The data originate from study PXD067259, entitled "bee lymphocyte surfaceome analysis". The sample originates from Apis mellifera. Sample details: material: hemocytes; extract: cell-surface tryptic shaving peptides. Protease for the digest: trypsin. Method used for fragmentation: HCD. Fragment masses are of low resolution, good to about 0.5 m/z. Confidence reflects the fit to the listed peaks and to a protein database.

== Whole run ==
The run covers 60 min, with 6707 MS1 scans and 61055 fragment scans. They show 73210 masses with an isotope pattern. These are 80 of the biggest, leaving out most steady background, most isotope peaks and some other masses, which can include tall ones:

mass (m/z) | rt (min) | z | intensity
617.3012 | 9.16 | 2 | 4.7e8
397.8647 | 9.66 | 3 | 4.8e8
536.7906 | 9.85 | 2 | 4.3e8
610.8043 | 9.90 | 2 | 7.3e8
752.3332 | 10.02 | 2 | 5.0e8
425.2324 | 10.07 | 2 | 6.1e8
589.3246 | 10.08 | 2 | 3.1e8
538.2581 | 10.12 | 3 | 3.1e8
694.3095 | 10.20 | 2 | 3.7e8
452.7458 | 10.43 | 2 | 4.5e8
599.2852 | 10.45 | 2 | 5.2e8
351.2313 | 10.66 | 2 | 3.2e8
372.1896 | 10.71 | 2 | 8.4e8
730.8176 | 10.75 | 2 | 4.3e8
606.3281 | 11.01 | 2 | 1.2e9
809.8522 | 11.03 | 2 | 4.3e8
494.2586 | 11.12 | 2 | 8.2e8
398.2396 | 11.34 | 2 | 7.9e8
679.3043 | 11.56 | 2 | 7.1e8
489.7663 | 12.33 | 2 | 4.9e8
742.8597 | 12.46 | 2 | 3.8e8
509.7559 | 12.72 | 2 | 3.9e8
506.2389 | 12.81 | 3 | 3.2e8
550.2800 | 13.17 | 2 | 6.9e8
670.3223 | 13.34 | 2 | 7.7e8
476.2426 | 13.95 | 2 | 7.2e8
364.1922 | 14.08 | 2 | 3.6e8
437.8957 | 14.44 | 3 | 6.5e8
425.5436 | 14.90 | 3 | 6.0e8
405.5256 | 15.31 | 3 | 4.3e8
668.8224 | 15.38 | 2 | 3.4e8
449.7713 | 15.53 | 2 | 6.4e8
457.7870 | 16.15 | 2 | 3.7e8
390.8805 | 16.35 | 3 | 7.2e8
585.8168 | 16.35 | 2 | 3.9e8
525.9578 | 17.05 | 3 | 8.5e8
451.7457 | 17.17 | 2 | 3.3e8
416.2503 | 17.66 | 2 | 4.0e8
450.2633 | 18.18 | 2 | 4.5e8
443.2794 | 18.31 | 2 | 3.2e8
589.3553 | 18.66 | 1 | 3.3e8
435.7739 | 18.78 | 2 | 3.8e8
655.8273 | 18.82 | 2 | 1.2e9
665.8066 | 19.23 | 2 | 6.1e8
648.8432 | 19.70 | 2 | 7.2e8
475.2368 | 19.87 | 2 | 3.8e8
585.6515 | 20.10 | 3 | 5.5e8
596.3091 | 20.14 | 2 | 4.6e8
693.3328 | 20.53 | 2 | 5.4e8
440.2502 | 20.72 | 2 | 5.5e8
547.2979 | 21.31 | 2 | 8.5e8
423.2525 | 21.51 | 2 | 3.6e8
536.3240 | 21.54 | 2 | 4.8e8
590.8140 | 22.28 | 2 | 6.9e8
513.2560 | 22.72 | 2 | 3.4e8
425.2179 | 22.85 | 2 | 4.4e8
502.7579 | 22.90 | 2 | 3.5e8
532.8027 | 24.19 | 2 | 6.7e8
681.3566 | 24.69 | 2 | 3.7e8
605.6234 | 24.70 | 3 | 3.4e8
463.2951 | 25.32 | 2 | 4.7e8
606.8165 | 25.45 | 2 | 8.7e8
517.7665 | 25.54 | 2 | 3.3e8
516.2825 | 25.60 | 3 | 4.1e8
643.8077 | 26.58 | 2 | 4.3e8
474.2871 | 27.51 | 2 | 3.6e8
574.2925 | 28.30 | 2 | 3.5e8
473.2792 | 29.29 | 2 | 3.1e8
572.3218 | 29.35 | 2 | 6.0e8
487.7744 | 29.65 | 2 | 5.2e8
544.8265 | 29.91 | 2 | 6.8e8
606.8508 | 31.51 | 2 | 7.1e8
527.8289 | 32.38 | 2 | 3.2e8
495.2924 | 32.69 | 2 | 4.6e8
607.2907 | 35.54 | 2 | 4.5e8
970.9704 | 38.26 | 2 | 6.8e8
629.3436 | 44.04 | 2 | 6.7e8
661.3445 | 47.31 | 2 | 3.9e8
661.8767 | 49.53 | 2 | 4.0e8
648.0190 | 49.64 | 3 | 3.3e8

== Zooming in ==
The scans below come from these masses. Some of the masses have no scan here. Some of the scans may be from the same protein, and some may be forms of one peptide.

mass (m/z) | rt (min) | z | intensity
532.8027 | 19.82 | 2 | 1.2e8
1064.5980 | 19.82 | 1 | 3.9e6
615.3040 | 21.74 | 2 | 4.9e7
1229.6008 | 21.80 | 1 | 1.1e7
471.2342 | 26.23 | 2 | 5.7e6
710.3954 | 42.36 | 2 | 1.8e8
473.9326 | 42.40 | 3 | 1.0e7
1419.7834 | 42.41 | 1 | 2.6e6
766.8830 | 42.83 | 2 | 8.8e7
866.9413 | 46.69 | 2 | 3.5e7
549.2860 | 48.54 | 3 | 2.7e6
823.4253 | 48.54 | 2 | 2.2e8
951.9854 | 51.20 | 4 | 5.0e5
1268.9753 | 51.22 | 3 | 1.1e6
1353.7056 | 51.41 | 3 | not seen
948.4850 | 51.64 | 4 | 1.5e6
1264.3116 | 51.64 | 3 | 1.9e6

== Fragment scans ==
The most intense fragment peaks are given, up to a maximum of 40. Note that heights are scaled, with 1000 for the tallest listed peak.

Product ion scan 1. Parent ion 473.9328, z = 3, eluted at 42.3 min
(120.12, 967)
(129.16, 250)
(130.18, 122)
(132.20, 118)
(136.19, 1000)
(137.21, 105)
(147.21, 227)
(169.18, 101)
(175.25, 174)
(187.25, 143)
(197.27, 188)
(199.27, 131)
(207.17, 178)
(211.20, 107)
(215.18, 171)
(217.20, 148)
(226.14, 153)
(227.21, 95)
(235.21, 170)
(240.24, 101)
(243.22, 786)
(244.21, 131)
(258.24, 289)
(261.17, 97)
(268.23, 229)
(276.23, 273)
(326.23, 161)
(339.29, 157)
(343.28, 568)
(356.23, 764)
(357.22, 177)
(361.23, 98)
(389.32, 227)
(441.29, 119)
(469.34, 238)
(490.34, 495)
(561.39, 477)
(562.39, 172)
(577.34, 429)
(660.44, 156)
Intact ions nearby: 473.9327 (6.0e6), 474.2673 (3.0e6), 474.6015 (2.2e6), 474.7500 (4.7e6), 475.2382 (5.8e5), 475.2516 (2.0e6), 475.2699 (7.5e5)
Candidate: NQLIQYVATLEK
Certainty: confident, 99%
Peak annotations:
(120.12, 967) n/a
(129.16, 250) y1-H2O
(130.18, 122) n/a
(132.20, 118) n/a
(136.19, 1000) imm Y
(137.21, 105) n/a
(147.21, 227) y1
(169.18, 101) n/a
(175.25, 174) n/a
(187.25, 143) n/a
(197.27, 188) n/a
(199.27, 131) n/a
(207.17, 178) n/a
(211.20, 107) n/a
(215.18, 171) a2
(217.20, 148) n/a
(226.14, 153) b2-NH3
(227.21, 95) n/a
(235.21, 170) n/a
(240.24, 101) n/a
(243.22, 786) b2
(244.21, 131) n/a
(258.24, 289) y2-H2O
(261.17, 97) n/a
(268.23, 229) n/a
(276.23, 273) y2
(326.23, 161) n/a
(339.29, 157) n/a
(343.28, 568) n/a
(356.23, 764) b3
(357.22, 177) b3 iso1
(361.23, 98) n/a
(389.32, 227) y3
(441.29, 119) n/a
(469.34, 238) b4
(490.34, 495) y4
(561.39, 477) y5
(562.39, 172) y5 iso1
(577.34, 429) n/a
(660.44, 156) y6

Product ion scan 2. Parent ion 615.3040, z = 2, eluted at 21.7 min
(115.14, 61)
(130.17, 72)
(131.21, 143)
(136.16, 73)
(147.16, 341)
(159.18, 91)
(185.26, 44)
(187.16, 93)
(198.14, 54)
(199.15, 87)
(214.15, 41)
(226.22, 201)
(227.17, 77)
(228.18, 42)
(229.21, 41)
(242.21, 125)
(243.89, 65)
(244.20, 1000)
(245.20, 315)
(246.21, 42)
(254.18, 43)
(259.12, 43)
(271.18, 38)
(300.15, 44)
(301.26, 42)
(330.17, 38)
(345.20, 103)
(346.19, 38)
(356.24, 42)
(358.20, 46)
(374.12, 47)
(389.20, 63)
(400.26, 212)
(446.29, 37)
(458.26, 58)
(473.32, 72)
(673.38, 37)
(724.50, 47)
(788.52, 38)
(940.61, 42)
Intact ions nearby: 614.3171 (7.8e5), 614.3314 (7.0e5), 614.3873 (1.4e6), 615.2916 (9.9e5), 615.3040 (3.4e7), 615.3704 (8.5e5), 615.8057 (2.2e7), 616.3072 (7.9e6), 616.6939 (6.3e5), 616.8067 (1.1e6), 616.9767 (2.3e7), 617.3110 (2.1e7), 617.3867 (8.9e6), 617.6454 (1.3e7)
Candidate: DAIDSGNVITPQ
Certainty: confident, 99%
Peak annotations:
(115.14, 61) n/a
(130.17, 72) y1-NH3
(131.21, 143) n/a
(136.16, 73) n/a
(147.16, 341) y1
(159.18, 91) a2
(185.26, 44) n/a
(187.16, 93) b2
(198.14, 54) n/a
(199.15, 87) n/a
(214.15, 41) n/a
(226.22, 201) y2-H2O
(227.17, 77) n/a
(228.18, 42) n/a
(229.21, 41) n/a
(242.21, 125) n/a
(243.89, 65) n/a
(244.20, 1000) y2
(245.20, 315) n/a
(246.21, 42) n/a
(254.18, 43) n/a
(259.12, 43) n/a
(271.18, 38) n/a
(300.15, 44) b3
(301.26, 42) n/a
(330.17, 38) n/a
(345.20, 103) y3
(346.19, 38) n/a
(356.24, 42) n/a
(358.20, 46) n/a
(374.12, 47) n/a
(389.20, 63) n/a
(400.26, 212) n/a
(446.29, 37) n/a
(458.26, 58) y4
(473.32, 72) n/a
(673.38, 37) b7
(724.50, 47) n/a
(788.52, 38) n/a
(940.61, 42) n/a

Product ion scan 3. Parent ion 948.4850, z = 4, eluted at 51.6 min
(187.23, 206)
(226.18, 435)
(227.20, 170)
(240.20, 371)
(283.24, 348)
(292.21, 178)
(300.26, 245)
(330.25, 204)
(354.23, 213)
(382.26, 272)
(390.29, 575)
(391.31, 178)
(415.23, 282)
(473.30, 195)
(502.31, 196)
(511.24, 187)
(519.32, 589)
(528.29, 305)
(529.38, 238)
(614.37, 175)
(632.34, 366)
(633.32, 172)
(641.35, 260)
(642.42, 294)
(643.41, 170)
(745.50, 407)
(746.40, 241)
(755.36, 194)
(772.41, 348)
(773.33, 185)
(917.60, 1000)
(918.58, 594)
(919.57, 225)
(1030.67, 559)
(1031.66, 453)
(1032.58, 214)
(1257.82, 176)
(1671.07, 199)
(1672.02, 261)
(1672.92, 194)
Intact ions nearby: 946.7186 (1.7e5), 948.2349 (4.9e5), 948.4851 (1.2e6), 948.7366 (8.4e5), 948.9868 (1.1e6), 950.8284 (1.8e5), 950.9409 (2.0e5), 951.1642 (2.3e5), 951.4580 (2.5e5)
Candidate: DAIDSGNVITPQGVFLSLYQPQGMNILGDLIEGTGR selected as M+2
Certainty: fairly confident, 85%
Next best: other, doubtful, 15%
Peak annotations:
(187.23, 206) b2
(226.18, 435) n/a
(227.20, 170) n/a
(240.20, 371) n/a
(283.24, 348) n/a
(292.21, 178) n/a
(300.26, 245) b3
(330.25, 204) n/a
(354.23, 213) n/a
(382.26, 272) n/a
(390.29, 575) y4
(391.31, 178) y4 iso1
(415.23, 282) b4
(473.30, 195) n/a
(502.31, 196) b5
(511.24, 187) n/a
(519.32, 589) y5
(528.29, 305) n/a
(529.38, 238) n/a
(614.37, 175) y6-H2O
(632.34, 366) y6
(633.32, 172) y6 iso1
(641.35, 260) n/a
(642.42, 294) n/a
(643.41, 170) n/a
(745.50, 407) y7
(746.40, 241) y7 iso1
(755.36, 194) b8-NH3
(772.41, 348) b8
(773.33, 185) b8 iso1
(917.60, 1000) y9
(918.58, 594) y9 iso1
(919.57, 225) n/a
(1030.67, 559) y10
(1031.66, 453) y10 iso1
(1032.58, 214) n/a
(1257.82, 176) y12
(1671.07, 199) y16
(1672.02, 261) n/a
(1672.92, 194) n/a

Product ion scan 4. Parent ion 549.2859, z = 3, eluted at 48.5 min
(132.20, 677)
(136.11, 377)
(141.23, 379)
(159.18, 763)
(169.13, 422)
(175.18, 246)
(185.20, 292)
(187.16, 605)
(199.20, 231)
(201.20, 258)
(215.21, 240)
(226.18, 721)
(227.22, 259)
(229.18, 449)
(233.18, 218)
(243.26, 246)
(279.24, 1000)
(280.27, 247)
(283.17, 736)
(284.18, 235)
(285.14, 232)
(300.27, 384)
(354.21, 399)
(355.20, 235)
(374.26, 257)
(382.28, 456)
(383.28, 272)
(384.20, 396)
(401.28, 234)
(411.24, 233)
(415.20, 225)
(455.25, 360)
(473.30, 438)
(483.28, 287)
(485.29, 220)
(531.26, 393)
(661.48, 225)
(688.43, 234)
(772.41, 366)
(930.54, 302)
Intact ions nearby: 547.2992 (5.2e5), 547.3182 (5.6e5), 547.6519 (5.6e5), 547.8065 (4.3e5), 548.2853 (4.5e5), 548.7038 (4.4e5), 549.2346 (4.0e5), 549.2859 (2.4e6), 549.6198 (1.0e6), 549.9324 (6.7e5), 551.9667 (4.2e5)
Candidate: DAIDSGNVITPQGVFL
Certainty: fairly confident, 90%
Peak annotations:
(132.20, 677) y1
(136.11, 377) n/a
(141.23, 379) n/a
(159.18, 763) a2
(169.13, 422) b2-H2O
(175.18, 246) n/a
(185.20, 292) n/a
(187.16, 605) b2
(199.20, 231) n/a
(201.20, 258) n/a
(215.21, 240) n/a
(226.18, 721) n/a
(227.22, 259) n/a
(229.18, 449) n/a
(233.18, 218) n/a
(243.26, 246) n/a
(279.24, 1000) y2
(280.27, 247) n/a
(283.17, 736) n/a
(284.18, 235) n/a
(285.14, 232) n/a
(300.27, 384) b3
(354.21, 399) n/a
(355.20, 235) n/a
(374.26, 257) n/a
(382.28, 456) n/a
(383.28, 272) n/a
(384.20, 396) n/a
(401.28, 234) n/a
(411.24, 233) n/a
(415.20, 225) b4
(455.25, 360) n/a
(473.30, 438) n/a
(483.28, 287) n/a
(485.29, 220) n/a
(531.26, 393) n/a
(661.48, 225) n/a
(688.43, 234) n/a
(772.41, 366) b8
(930.54, 302) n/a

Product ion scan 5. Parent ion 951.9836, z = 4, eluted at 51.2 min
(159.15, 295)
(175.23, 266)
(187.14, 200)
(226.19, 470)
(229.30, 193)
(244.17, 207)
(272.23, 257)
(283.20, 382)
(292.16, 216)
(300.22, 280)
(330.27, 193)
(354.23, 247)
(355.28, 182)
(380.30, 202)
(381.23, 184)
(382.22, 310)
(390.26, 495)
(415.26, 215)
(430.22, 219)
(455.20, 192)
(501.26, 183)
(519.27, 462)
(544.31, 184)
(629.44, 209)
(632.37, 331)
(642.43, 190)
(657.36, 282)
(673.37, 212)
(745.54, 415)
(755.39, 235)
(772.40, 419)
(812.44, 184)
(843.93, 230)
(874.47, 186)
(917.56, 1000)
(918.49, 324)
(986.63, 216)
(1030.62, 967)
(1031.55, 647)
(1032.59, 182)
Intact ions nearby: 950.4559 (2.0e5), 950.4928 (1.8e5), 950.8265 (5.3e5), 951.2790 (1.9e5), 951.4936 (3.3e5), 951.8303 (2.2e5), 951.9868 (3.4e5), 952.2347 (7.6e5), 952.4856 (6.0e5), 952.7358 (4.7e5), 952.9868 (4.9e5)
Relative to scan 4, this peptide measures about 2159.07 Da heavier. Shared peaks include scan 4's b2, b3, b4 and b8.
Candidate: DAIDSGNVITPQGVFLSLYQPQGM(+15.99)NILGDLIEGTGR
Certainty: fairly confident, 90%
Peak annotations:
(159.15, 295) a2
(175.23, 266) y1
(187.14, 200) b2
(226.19, 470) n/a
(229.30, 193) n/a
(244.17, 207) n/a
(272.23, 257) a3
(283.20, 382) n/a
(292.16, 216) n/a
(300.22, 280) b3
(330.27, 193) n/a
(354.23, 247) n/a
(355.28, 182) n/a
(380.30, 202) n/a
(381.23, 184) n/a
(382.22, 310) n/a
(390.26, 495) y4
(415.26, 215) b4
(430.22, 219) n/a
(455.20, 192) n/a
(501.26, 183) y5-H2O
(519.27, 462) y5
(544.31, 184) n/a
(629.44, 209) y12 2+
(632.37, 331) y6
(642.43, 190) n/a
(657.36, 282) n/a
(673.37, 212) b7
(745.54, 415) y7
(755.39, 235) b8-NH3
(772.40, 419) b8
(812.44, 184) n/a
(843.93, 230) y16 2+
(874.47, 186) n/a
(917.56, 1000) y9
(918.49, 324) y9 iso1
(986.63, 216) b10
(1030.62, 967) y10
(1031.55, 647) y10 iso1
(1032.59, 182) n/a

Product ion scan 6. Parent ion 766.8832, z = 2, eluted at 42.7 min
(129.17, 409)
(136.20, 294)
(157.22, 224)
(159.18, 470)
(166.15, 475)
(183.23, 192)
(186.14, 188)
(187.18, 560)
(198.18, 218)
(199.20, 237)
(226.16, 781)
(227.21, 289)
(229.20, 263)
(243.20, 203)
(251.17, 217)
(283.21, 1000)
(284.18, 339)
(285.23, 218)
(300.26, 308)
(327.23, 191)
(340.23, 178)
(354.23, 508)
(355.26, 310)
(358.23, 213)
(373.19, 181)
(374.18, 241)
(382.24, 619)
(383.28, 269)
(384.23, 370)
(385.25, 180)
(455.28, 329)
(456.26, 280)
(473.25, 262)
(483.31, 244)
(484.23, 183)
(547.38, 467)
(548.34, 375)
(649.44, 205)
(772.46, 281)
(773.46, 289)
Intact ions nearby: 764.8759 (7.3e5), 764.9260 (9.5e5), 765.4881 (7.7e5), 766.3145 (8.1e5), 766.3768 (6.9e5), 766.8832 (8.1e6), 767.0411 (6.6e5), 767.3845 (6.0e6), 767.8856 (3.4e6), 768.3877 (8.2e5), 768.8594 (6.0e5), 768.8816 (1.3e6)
Against scan 4, this peptide measures about 113.08 Da lighter. Shared peaks include that scan's b2, b3 and b8. Moved by the same mass: scan 4's y2 to 166.15 (y1 here).
Candidate: DAIDSGNVITPQGVF
Certainty: leaning, 65%
Next best: other, doubtful, 35%
Peak annotations:
(129.17, 409) n/a
(136.20, 294) n/a
(157.22, 224) n/a
(159.18, 470) a2
(166.15, 475) y1
(183.23, 192) n/a
(186.14, 188) n/a
(187.18, 560) b2
(198.18, 218) n/a
(199.20, 237) n/a
(226.16, 781) n/a
(227.21, 289) n/a
(229.20, 263) n/a
(243.20, 203) n/a
(251.17, 217) n/a
(283.21, 1000) n/a
(284.18, 339) n/a
(285.23, 218) n/a
(300.26, 308) b3
(327.23, 191) n/a
(340.23, 178) n/a
(354.23, 508) n/a
(355.26, 310) n/a
(358.23, 213) n/a
(373.19, 181) n/a
(374.18, 241) n/a
(382.24, 619) n/a
(383.28, 269) n/a
(384.23, 370) n/a
(385.25, 180) n/a
(455.28, 329) n/a
(456.26, 280) n/a
(473.25, 262) n/a
(483.31, 244) n/a
(484.23, 183) n/a
(547.38, 467) y5
(548.34, 375) n/a
(649.44, 205) n/a
(772.46, 281) b8
(773.46, 289) n/a

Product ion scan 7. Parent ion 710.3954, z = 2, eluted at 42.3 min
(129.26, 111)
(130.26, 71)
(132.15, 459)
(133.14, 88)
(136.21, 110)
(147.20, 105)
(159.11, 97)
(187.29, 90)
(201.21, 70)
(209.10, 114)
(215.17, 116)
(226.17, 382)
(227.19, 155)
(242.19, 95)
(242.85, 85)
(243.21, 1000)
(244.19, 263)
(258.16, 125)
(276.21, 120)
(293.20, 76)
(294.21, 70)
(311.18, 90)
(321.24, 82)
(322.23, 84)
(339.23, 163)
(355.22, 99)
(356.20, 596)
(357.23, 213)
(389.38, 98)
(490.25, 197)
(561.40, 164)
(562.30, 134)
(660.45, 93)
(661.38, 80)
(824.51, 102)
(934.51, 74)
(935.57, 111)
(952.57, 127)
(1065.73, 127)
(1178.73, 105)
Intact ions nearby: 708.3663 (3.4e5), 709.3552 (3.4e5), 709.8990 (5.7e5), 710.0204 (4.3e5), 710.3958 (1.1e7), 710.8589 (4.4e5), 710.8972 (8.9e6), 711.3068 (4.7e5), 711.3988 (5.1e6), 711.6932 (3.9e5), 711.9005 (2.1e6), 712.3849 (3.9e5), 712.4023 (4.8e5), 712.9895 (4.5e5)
The same neutral mass as scan 1, in a different charge state and at about the same time. Shared peaks include that scan's b2, b3, y1, y2, y3, y4, y5 and y6.
Candidate: NQLIQYVATLEK
Certainty: confident, 99%
Peak annotations:
(129.26, 111) y1-H2O
(130.26, 71) n/a
(132.15, 459) n/a
(133.14, 88) n/a
(136.21, 110) imm Y
(147.20, 105) y1
(159.11, 97) n/a
(187.29, 90) n/a
(201.21, 70) n/a
(209.10, 114) n/a
(215.17, 116) a2
(226.17, 382) b2-NH3
(227.19, 155) n/a
(242.19, 95) n/a
(242.85, 85) n/a
(243.21, 1000) b2
(244.19, 263) n/a
(258.16, 125) y2-H2O
(276.21, 120) y2
(293.20, 76) n/a
(294.21, 70) n/a
(311.18, 90) n/a
(321.24, 82) n/a
(322.23, 84) n/a
(339.23, 163) b3-NH3
(355.22, 99) n/a
(356.20, 596) b3
(357.23, 213) n/a
(389.38, 98) y3
(490.25, 197) y4
(561.40, 164) y5
(562.30, 134) n/a
(660.45, 93) y6
(661.38, 80) n/a
(824.51, 102) n/a
(934.51, 74) y8-NH3
(935.57, 111) n/a
(952.57, 127) n/a
(1065.73, 127) n/a
(1178.73, 105) n/a

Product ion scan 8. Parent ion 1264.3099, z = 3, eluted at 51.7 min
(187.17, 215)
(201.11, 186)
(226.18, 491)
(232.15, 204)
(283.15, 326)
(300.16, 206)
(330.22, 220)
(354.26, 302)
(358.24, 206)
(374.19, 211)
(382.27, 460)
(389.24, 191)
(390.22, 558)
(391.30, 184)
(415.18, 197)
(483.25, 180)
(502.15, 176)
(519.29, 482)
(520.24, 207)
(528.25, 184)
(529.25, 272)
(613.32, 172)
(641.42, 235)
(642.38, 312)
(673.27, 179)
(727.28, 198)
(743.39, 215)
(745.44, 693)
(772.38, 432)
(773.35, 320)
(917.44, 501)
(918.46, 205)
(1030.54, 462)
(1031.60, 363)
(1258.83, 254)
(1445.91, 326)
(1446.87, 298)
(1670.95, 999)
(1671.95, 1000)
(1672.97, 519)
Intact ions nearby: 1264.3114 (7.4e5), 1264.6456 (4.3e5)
Candidate: DAIDSGNVITPQGVFLSLYQPQGMNILGDLIEGTGR selected as M+2
Certainty: tentative, 55%
Next best: DAIDSGNVITPQGVFLSLYQPQGMN(+0.98)ILGDLIEGTGR selected as M+1, doubtful, 30%; other, doubtful, 15%
Peak annotations (top candidate):
(187.17, 215) b2
(201.11, 186) n/a
(226.18, 491) n/a
(232.15, 204) y2
(283.15, 326) n/a
(300.16, 206) b3
(330.22, 220) n/a
(354.26, 302) n/a
(358.24, 206) n/a
(374.19, 211) n/a
(382.27, 460) n/a
(389.24, 191) n/a
(390.22, 558) y4
(391.30, 184) y4 iso1
(415.18, 197) b4
(483.25, 180) n/a
(502.15, 176) b5
(519.29, 482) y5
(520.24, 207) y5 iso1
(528.25, 184) n/a
(529.25, 272) n/a
(613.32, 172) n/a
(641.42, 235) n/a
(642.38, 312) n/a
(673.27, 179) b7
(727.28, 198) n/a
(743.39, 215) n/a
(745.44, 693) y7
(772.38, 432) b8
(773.35, 320) n/a
(917.44, 501) y9
(918.46, 205) y9 iso1
(1030.54, 462) y10
(1031.60, 363) y10 iso1
(1258.83, 254) n/a
(1445.91, 326) y14
(1446.87, 298) y14 iso1
(1670.95, 999) y16
(1671.95, 1000) y16 iso1
(1672.97, 519) n/a

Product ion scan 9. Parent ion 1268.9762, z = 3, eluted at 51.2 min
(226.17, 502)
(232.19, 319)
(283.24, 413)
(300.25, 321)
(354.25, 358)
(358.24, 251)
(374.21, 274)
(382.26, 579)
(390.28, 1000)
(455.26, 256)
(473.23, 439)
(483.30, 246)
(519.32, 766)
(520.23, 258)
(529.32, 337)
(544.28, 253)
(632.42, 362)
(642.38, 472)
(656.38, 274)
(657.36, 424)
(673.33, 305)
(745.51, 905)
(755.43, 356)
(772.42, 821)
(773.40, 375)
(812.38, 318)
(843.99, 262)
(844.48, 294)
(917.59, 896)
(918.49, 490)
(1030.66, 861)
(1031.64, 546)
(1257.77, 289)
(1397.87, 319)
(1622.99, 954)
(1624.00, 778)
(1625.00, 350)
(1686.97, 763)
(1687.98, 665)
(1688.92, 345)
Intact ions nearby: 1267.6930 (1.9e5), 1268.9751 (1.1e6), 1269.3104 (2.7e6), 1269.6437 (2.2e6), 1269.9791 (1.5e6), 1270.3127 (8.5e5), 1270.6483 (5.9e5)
The same neutral mass as scan 5, in a different charge state and at about the same time. The peaks in common include that scan's b8, y4, y5, y6, y7, y9, y10 and y16 2+.
Candidate: DAIDSGNVITPQGVFLSLYQPQGM(+15.99)NILGDLIEGTGR
Certainty: fairly confident, 90%
Peak annotations:
(226.17, 502) n/a
(232.19, 319) y2
(283.24, 413) n/a
(300.25, 321) b3
(354.25, 358) n/a
(358.24, 251) n/a
(374.21, 274) n/a
(382.26, 579) n/a
(390.28, 1000) y4
(455.26, 256) n/a
(473.23, 439) n/a
(483.30, 246) n/a
(519.32, 766) y5
(520.23, 258) y5 iso1
(529.32, 337) n/a
(544.28, 253) n/a
(632.42, 362) y6
(642.38, 472) n/a
(656.38, 274) b7-NH3
(657.36, 424) n/a
(673.33, 305) b7
(745.51, 905) y7
(755.43, 356) b8-NH3
(772.42, 821) b8
(773.40, 375) b8 iso1
(812.38, 318) n/a
(843.99, 262) y16 2+
(844.48, 294) n/a
(917.59, 896) y9
(918.49, 490) y9 iso1
(1030.66, 861) y10
(1031.64, 546) y10 iso1
(1257.77, 289) y12
(1397.87, 319) n/a
(1622.99, 954) n/a
(1624.00, 778) n/a
(1625.00, 350) n/a
(1686.97, 763) y16
(1687.98, 665) y16 iso1
(1688.92, 345) n/a

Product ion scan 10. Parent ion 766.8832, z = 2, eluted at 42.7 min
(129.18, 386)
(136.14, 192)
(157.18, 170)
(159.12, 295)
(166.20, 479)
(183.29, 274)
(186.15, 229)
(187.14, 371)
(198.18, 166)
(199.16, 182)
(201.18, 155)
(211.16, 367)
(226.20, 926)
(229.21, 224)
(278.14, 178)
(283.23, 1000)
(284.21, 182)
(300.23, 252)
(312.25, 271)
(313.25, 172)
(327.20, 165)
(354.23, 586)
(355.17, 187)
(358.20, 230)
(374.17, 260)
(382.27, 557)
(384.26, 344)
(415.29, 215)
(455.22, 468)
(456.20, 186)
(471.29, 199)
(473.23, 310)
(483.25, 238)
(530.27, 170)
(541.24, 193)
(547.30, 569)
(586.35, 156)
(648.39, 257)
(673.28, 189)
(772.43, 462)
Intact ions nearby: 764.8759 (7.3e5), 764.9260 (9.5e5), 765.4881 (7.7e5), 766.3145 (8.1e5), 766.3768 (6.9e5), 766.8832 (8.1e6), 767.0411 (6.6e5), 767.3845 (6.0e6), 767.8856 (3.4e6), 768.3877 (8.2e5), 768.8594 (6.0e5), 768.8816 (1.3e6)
Against scan 4, this peptide measures about 113.08 Da lighter. The peaks in common include that scan's b2, b3, b4 and b8. Shifted by that mass: that scan's y2 to 166.20 (y1 here).
Candidate: DAIDSGNVITPQGVF
Certainty: confident, 99%
Peak annotations:
(129.18, 386) n/a
(136.14, 192) n/a
(157.18, 170) n/a
(159.12, 295) a2
(166.20, 479) y1
(183.29, 274) n/a
(186.15, 229) n/a
(187.14, 371) b2
(198.18, 166) n/a
(199.16, 182) n/a
(201.18, 155) n/a
(211.16, 367) n/a
(226.20, 926) n/a
(229.21, 224) n/a
(278.14, 178) n/a
(283.23, 1000) n/a
(284.21, 182) n/a
(300.23, 252) b3
(312.25, 271) n/a
(313.25, 172) n/a
(327.20, 165) n/a
(354.23, 586) n/a
(355.17, 187) n/a
(358.20, 230) n/a
(374.17, 260) n/a
(382.27, 557) n/a
(384.26, 344) n/a
(415.29, 215) b4
(455.22, 468) n/a
(456.20, 186) n/a
(471.29, 199) n/a
(473.23, 310) n/a
(483.25, 238) n/a
(530.27, 170) n/a
(541.24, 193) b6-H2O
(547.30, 569) y5
(586.35, 156) n/a
(648.39, 257) y6
(673.28, 189) b7
(772.43, 462) b8

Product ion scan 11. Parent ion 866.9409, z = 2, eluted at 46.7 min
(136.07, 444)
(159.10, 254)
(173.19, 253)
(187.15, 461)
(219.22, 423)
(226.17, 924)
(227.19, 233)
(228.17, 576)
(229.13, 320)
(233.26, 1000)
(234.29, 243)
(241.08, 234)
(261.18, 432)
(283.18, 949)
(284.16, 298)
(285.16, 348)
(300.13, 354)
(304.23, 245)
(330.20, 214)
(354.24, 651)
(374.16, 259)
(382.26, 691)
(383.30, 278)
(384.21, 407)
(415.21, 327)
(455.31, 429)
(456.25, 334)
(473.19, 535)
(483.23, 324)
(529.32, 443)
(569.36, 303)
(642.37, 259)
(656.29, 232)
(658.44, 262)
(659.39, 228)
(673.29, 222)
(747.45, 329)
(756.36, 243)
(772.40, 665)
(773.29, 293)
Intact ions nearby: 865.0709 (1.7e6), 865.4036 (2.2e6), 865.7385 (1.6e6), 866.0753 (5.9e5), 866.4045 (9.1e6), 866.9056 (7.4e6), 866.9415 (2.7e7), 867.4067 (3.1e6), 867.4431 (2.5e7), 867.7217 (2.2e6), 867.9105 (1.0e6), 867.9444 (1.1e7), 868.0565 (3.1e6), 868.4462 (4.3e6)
Relative to scan 4, this peptide measures about 87.03 Da heavier. Shared peaks include scan 4's b2, b3, b4 and b8. Shifted by that mass: scan 4's y1 to 219.22 (y2 here).
Candidate: DAIDSGNVITPQGVFLS
Certainty: fairly confident, 90%
Peak annotations:
(136.07, 444) n/a
(159.10, 254) a2
(173.19, 253) n/a
(187.15, 461) b2
(219.22, 423) y2
(226.17, 924) n/a
(227.19, 233) n/a
(228.17, 576) n/a
(229.13, 320) n/a
(233.26, 1000) n/a
(234.29, 243) n/a
(241.08, 234) n/a
(261.18, 432) n/a
(283.18, 949) n/a
(284.16, 298) n/a
(285.16, 348) n/a
(300.13, 354) b3
(304.23, 245) n/a
(330.20, 214) n/a
(354.24, 651) n/a
(374.16, 259) n/a
(382.26, 691) n/a
(383.30, 278) n/a
(384.21, 407) n/a
(415.21, 327) b4
(455.31, 429) n/a
(456.25, 334) n/a
(473.19, 535) n/a
(483.23, 324) n/a
(529.32, 443) n/a
(569.36, 303) n/a
(642.37, 259) n/a
(656.29, 232) b7-NH3
(658.44, 262) n/a
(659.39, 228) n/a
(673.29, 222) b7
(747.45, 329) y7
(756.36, 243) n/a
(772.40, 665) b8
(773.29, 293) b8 iso1

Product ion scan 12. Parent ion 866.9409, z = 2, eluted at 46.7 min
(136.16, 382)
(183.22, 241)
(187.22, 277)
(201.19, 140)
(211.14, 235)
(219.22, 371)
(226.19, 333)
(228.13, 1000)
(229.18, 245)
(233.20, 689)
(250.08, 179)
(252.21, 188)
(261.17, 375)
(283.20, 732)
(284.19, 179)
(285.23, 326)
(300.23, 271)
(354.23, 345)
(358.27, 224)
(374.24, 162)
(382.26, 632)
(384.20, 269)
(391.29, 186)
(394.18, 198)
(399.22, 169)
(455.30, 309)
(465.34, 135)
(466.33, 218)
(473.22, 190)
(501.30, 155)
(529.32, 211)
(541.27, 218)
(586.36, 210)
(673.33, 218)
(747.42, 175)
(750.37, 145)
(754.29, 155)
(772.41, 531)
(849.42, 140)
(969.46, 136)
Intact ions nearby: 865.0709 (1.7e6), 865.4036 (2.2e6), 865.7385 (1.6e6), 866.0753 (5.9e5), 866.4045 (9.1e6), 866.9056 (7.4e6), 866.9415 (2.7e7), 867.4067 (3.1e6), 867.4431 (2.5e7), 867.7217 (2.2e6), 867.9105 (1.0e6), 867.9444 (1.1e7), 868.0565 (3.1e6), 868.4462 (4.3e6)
The same precursor as scan 11 and at about the same time. Recurring here: scan 11's b2, b3, b7, b8, y2 and y7.
Candidate: DAIDSGNVITPQGVFLS
Certainty: fairly confident, 90%
Peak annotations:
(136.16, 382) n/a
(183.22, 241) n/a
(187.22, 277) b2
(201.19, 140) y2-H2O
(211.14, 235) n/a
(219.22, 371) y2
(226.19, 333) n/a
(228.13, 1000) n/a
(229.18, 245) n/a
(233.20, 689) n/a
(250.08, 179) n/a
(252.21, 188) n/a
(261.17, 375) n/a
(283.20, 732) n/a
(284.19, 179) n/a
(285.23, 326) n/a
(300.23, 271) b3
(354.23, 345) n/a
(358.27, 224) n/a
(374.24, 162) n/a
(382.26, 632) n/a
(384.20, 269) n/a
(391.29, 186) n/a
(394.18, 198) n/a
(399.22, 169) n/a
(455.30, 309) n/a
(465.34, 135) y4
(466.33, 218) n/a
(473.22, 190) n/a
(501.30, 155) n/a
(529.32, 211) n/a
(541.27, 218) b6-H2O
(586.36, 210) n/a
(673.33, 218) b7
(747.42, 175) y7
(750.37, 145) n/a
(754.29, 155) n/a
(772.41, 531) b8
(849.42, 140) n/a
(969.46, 136) b10-NH3

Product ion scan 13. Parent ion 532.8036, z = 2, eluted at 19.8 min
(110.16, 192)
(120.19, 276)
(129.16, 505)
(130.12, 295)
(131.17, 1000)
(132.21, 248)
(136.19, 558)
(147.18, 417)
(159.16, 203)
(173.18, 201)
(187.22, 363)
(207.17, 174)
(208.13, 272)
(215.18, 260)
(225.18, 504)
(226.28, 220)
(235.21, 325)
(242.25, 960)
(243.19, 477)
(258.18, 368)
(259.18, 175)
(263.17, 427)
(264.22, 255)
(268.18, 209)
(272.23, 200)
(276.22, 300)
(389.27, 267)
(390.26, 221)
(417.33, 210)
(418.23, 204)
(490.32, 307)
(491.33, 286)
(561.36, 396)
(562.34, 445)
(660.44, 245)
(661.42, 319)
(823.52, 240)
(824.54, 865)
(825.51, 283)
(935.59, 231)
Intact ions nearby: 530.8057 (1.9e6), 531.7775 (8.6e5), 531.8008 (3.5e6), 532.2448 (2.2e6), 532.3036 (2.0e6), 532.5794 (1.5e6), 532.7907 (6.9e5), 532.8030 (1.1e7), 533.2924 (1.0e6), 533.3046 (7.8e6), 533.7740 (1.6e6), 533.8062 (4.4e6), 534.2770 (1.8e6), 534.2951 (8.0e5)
Relative to scan 7, this peptide measures about 355.18 Da lighter. Shared peaks include that scan's y1, y2, y3, y4, y5 and y6.
Candidate: IQYVATLEK
Certainty: confident, 99%
Peak annotations:
(110.16, 192) n/a
(120.19, 276) n/a
(129.16, 505) y1-H2O
(130.12, 295) n/a
(131.17, 1000) n/a
(132.21, 248) n/a
(136.19, 558) imm Y
(147.18, 417) y1
(159.16, 203) n/a
(173.18, 201) n/a
(187.22, 363) n/a
(207.17, 174) n/a
(208.13, 272) n/a
(215.18, 260) n/a
(225.18, 504) b2-NH3
(226.28, 220) n/a
(235.21, 325) n/a
(242.25, 960) b2
(243.19, 477) n/a
(258.18, 368) y2-H2O
(259.18, 175) n/a
(263.17, 427) n/a
(264.22, 255) n/a
(268.18, 209) n/a
(272.23, 200) y5-H2O 2+
(276.22, 300) y2
(389.27, 267) y3
(390.26, 221) n/a
(417.33, 210) n/a
(418.23, 204) n/a
(490.32, 307) y4
(491.33, 286) n/a
(561.36, 396) y5
(562.34, 445) n/a
(660.44, 245) y6
(661.42, 319) n/a
(823.52, 240) y7
(824.54, 865) n/a
(825.51, 283) n/a
(935.59, 231) n/a

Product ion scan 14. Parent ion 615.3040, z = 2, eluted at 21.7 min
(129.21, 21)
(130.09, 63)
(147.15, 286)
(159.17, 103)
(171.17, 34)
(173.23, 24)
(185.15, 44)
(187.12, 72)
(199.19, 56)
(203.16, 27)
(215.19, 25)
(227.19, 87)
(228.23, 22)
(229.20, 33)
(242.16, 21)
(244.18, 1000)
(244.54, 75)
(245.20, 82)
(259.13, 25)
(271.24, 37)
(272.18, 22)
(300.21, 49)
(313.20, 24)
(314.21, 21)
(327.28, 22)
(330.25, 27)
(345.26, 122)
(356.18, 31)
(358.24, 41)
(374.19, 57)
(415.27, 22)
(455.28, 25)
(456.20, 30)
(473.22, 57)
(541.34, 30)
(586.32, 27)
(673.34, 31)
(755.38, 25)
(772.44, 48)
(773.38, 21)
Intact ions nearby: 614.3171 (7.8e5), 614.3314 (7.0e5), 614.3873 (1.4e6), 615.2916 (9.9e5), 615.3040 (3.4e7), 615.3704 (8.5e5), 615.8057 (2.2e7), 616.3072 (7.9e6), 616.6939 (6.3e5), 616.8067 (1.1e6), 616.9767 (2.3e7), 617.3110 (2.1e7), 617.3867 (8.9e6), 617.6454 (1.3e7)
The same precursor as scan 2 and at about the same time. The peaks in common include scan 2's b2, b3, b7, y1, y2 and y3.
Candidate: DAIDSGNVITPQ
Certainty: confident, 99%
Peak annotations:
(129.21, 21) y1-H2O
(130.09, 63) y1-NH3
(147.15, 286) y1
(159.17, 103) a2
(171.17, 34) n/a
(173.23, 24) n/a
(185.15, 44) n/a
(187.12, 72) b2
(199.19, 56) n/a
(203.16, 27) n/a
(215.19, 25) n/a
(227.19, 87) y2-NH3
(228.23, 22) n/a
(229.20, 33) n/a
(242.16, 21) n/a
(244.18, 1000) y2
(244.54, 75) n/a
(245.20, 82) n/a
(259.13, 25) n/a
(271.24, 37) n/a
(272.18, 22) n/a
(300.21, 49) b3
(313.20, 24) n/a
(314.21, 21) n/a
(327.28, 22) n/a
(330.25, 27) n/a
(345.26, 122) y3
(356.18, 31) n/a
(358.24, 41) n/a
(374.19, 57) n/a
(415.27, 22) b4
(455.28, 25) n/a
(456.20, 30) n/a
(473.22, 57) n/a
(541.34, 30) b6-H2O
(586.32, 27) n/a
(673.34, 31) b7
(755.38, 25) b8-NH3
(772.44, 48) b8
(773.38, 21) b8 iso1

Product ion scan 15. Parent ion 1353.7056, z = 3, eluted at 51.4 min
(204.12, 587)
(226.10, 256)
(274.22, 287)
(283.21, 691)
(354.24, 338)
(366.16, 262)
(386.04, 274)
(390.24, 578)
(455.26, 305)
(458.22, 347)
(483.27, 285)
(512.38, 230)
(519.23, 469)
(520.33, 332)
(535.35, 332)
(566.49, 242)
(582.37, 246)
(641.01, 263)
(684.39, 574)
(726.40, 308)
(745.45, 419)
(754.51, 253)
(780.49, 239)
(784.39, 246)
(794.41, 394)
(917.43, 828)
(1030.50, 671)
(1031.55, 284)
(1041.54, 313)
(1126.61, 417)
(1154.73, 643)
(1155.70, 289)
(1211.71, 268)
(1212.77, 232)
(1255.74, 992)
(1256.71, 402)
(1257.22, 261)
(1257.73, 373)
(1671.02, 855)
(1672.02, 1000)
Candidate: LRDAIDSGNVITPQGVFLSLYQPQGMNILGDLIEGTGR selected as M+1
Certainty: fairly confident, 90%
Peak annotations:
(204.12, 587) n/a
(226.10, 256) n/a
(274.22, 287) n/a
(283.21, 691) n/a
(354.24, 338) n/a
(366.16, 262) n/a
(386.04, 274) b7 2+
(390.24, 578) y4
(455.26, 305) n/a
(458.22, 347) n/a
(483.27, 285) n/a
(512.38, 230) b10-H2O 2+
(519.23, 469) y5
(520.33, 332) n/a
(535.35, 332) n/a
(566.49, 242) n/a
(582.37, 246) n/a
(641.01, 263) n/a
(684.39, 574) b6
(726.40, 308) n/a
(745.45, 419) y7
(754.51, 253) n/a
(780.49, 239) n/a
(784.39, 246) n/a
(794.41, 394) n/a
(917.43, 828) y9
(1030.50, 671) y10
(1031.55, 284) y10 iso1
(1041.54, 313) b10
(1126.61, 417) y11-NH3 or a11
(1154.73, 643) b11
(1155.70, 289) b11 iso1
(1211.71, 268) y22 2+
(1212.77, 232) n/a
(1255.74, 992) b12
(1256.71, 402) b12 iso1
(1257.22, 261) n/a
(1257.73, 373) y12
(1671.02, 855) y16
(1672.02, 1000) y16 iso1

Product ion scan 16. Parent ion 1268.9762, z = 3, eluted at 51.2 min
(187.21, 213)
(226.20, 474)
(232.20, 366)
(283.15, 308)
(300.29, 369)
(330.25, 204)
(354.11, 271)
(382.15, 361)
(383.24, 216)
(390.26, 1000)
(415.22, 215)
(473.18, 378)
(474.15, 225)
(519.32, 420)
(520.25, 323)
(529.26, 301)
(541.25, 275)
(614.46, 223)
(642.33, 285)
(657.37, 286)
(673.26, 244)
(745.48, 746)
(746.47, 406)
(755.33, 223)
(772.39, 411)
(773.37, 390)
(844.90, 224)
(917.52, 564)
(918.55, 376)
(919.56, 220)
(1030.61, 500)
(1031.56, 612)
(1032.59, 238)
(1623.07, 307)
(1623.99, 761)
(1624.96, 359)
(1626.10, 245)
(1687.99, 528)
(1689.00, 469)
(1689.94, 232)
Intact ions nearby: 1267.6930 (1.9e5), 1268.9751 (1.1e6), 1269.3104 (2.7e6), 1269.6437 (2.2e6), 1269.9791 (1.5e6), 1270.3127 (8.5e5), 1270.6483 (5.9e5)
Same precursor as scan 9 and at about the same time. The peaks in common include that scan's b7, b8, y2, y4, y5, y7, y9 and y10.
Candidate: DAIDSGNVITPQGVFLSLYQPQGM(+15.99)NILGDLIEGTGR
Certainty: fairly confident, 90%
Peak annotations:
(187.21, 213) b2
(226.20, 474) n/a
(232.20, 366) y2
(283.15, 308) n/a
(300.29, 369) b3
(330.25, 204) n/a
(354.11, 271) n/a
(382.15, 361) n/a
(383.24, 216) n/a
(390.26, 1000) y4
(415.22, 215) b4
(473.18, 378) n/a
(474.15, 225) n/a
(519.32, 420) y5
(520.25, 323) n/a
(529.26, 301) n/a
(541.25, 275) b6-H2O
(614.46, 223) y6-H2O
(642.33, 285) n/a
(657.37, 286) n/a
(673.26, 244) b7
(745.48, 746) y7
(746.47, 406) y7 iso1
(755.33, 223) b8-NH3
(772.39, 411) b8
(773.37, 390) n/a
(844.90, 224) n/a
(917.52, 564) y9
(918.55, 376) y9 iso1
(919.56, 220) n/a
(1030.61, 500) y10
(1031.56, 612) n/a
(1032.59, 238) n/a
(1623.07, 307) n/a
(1623.99, 761) y30 2+
(1624.96, 359) n/a
(1626.10, 245) n/a
(1687.99, 528) n/a
(1689.00, 469) n/a
(1689.94, 232) n/a

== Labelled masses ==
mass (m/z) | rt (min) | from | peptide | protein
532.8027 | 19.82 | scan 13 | IQYVATLEK | Hex110
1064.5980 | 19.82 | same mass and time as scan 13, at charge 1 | IQYVATLEK | Hex110
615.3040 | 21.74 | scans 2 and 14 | DAIDSGNVITPQ | Hex110
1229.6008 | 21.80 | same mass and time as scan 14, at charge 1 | DAIDSGNVITPQ | Hex110
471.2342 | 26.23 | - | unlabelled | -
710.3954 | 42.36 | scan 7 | NQLIQYVATLEK | Hex110
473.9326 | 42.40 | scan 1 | NQLIQYVATLEK | Hex110
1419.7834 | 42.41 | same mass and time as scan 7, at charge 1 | NQLIQYVATLEK | Hex110
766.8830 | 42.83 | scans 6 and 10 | DAIDSGNVITPQGVF | Hex110
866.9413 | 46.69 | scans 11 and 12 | DAIDSGNVITPQGVFLS | Hex110
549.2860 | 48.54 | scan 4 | DAIDSGNVITPQGVFL | Hex110
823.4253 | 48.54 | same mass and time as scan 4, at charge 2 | DAIDSGNVITPQGVFL | Hex110
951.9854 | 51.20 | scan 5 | DAIDSGNVITPQGVFLSLYQPQGM(+15.99)NILGDLIEGTGR | Hex110
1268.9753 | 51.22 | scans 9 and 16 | DAIDSGNVITPQGVFLSLYQPQGM(+15.99)NILGDLIEGTGR | Hex110
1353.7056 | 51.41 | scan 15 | LRDAIDSGNVITPQGVFLSLYQPQGMNILGDLIEGTGR selected as M+1 | Hex110
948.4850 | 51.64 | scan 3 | DAIDSGNVITPQGVFLSLYQPQGMNILGDLIEGTGR selected as M+2 | Hex110
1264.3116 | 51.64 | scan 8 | DAIDSGNVITPQGVFLSLYQPQGMNILGDLIEGTGR selected as M+2 (uncertain) | Hex110

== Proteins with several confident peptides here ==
- Scans 1, 2, 3, 4, 5, 7, 8, 9, 10, 11, 12, 13, 14, 15 and 16: 8 peptides of Hexamerin 110 (Hex110, A0A7M6UMR7). These scans cover residues 337-348 and 350-387 of its 1010 residues. Scan 6 may belong here too.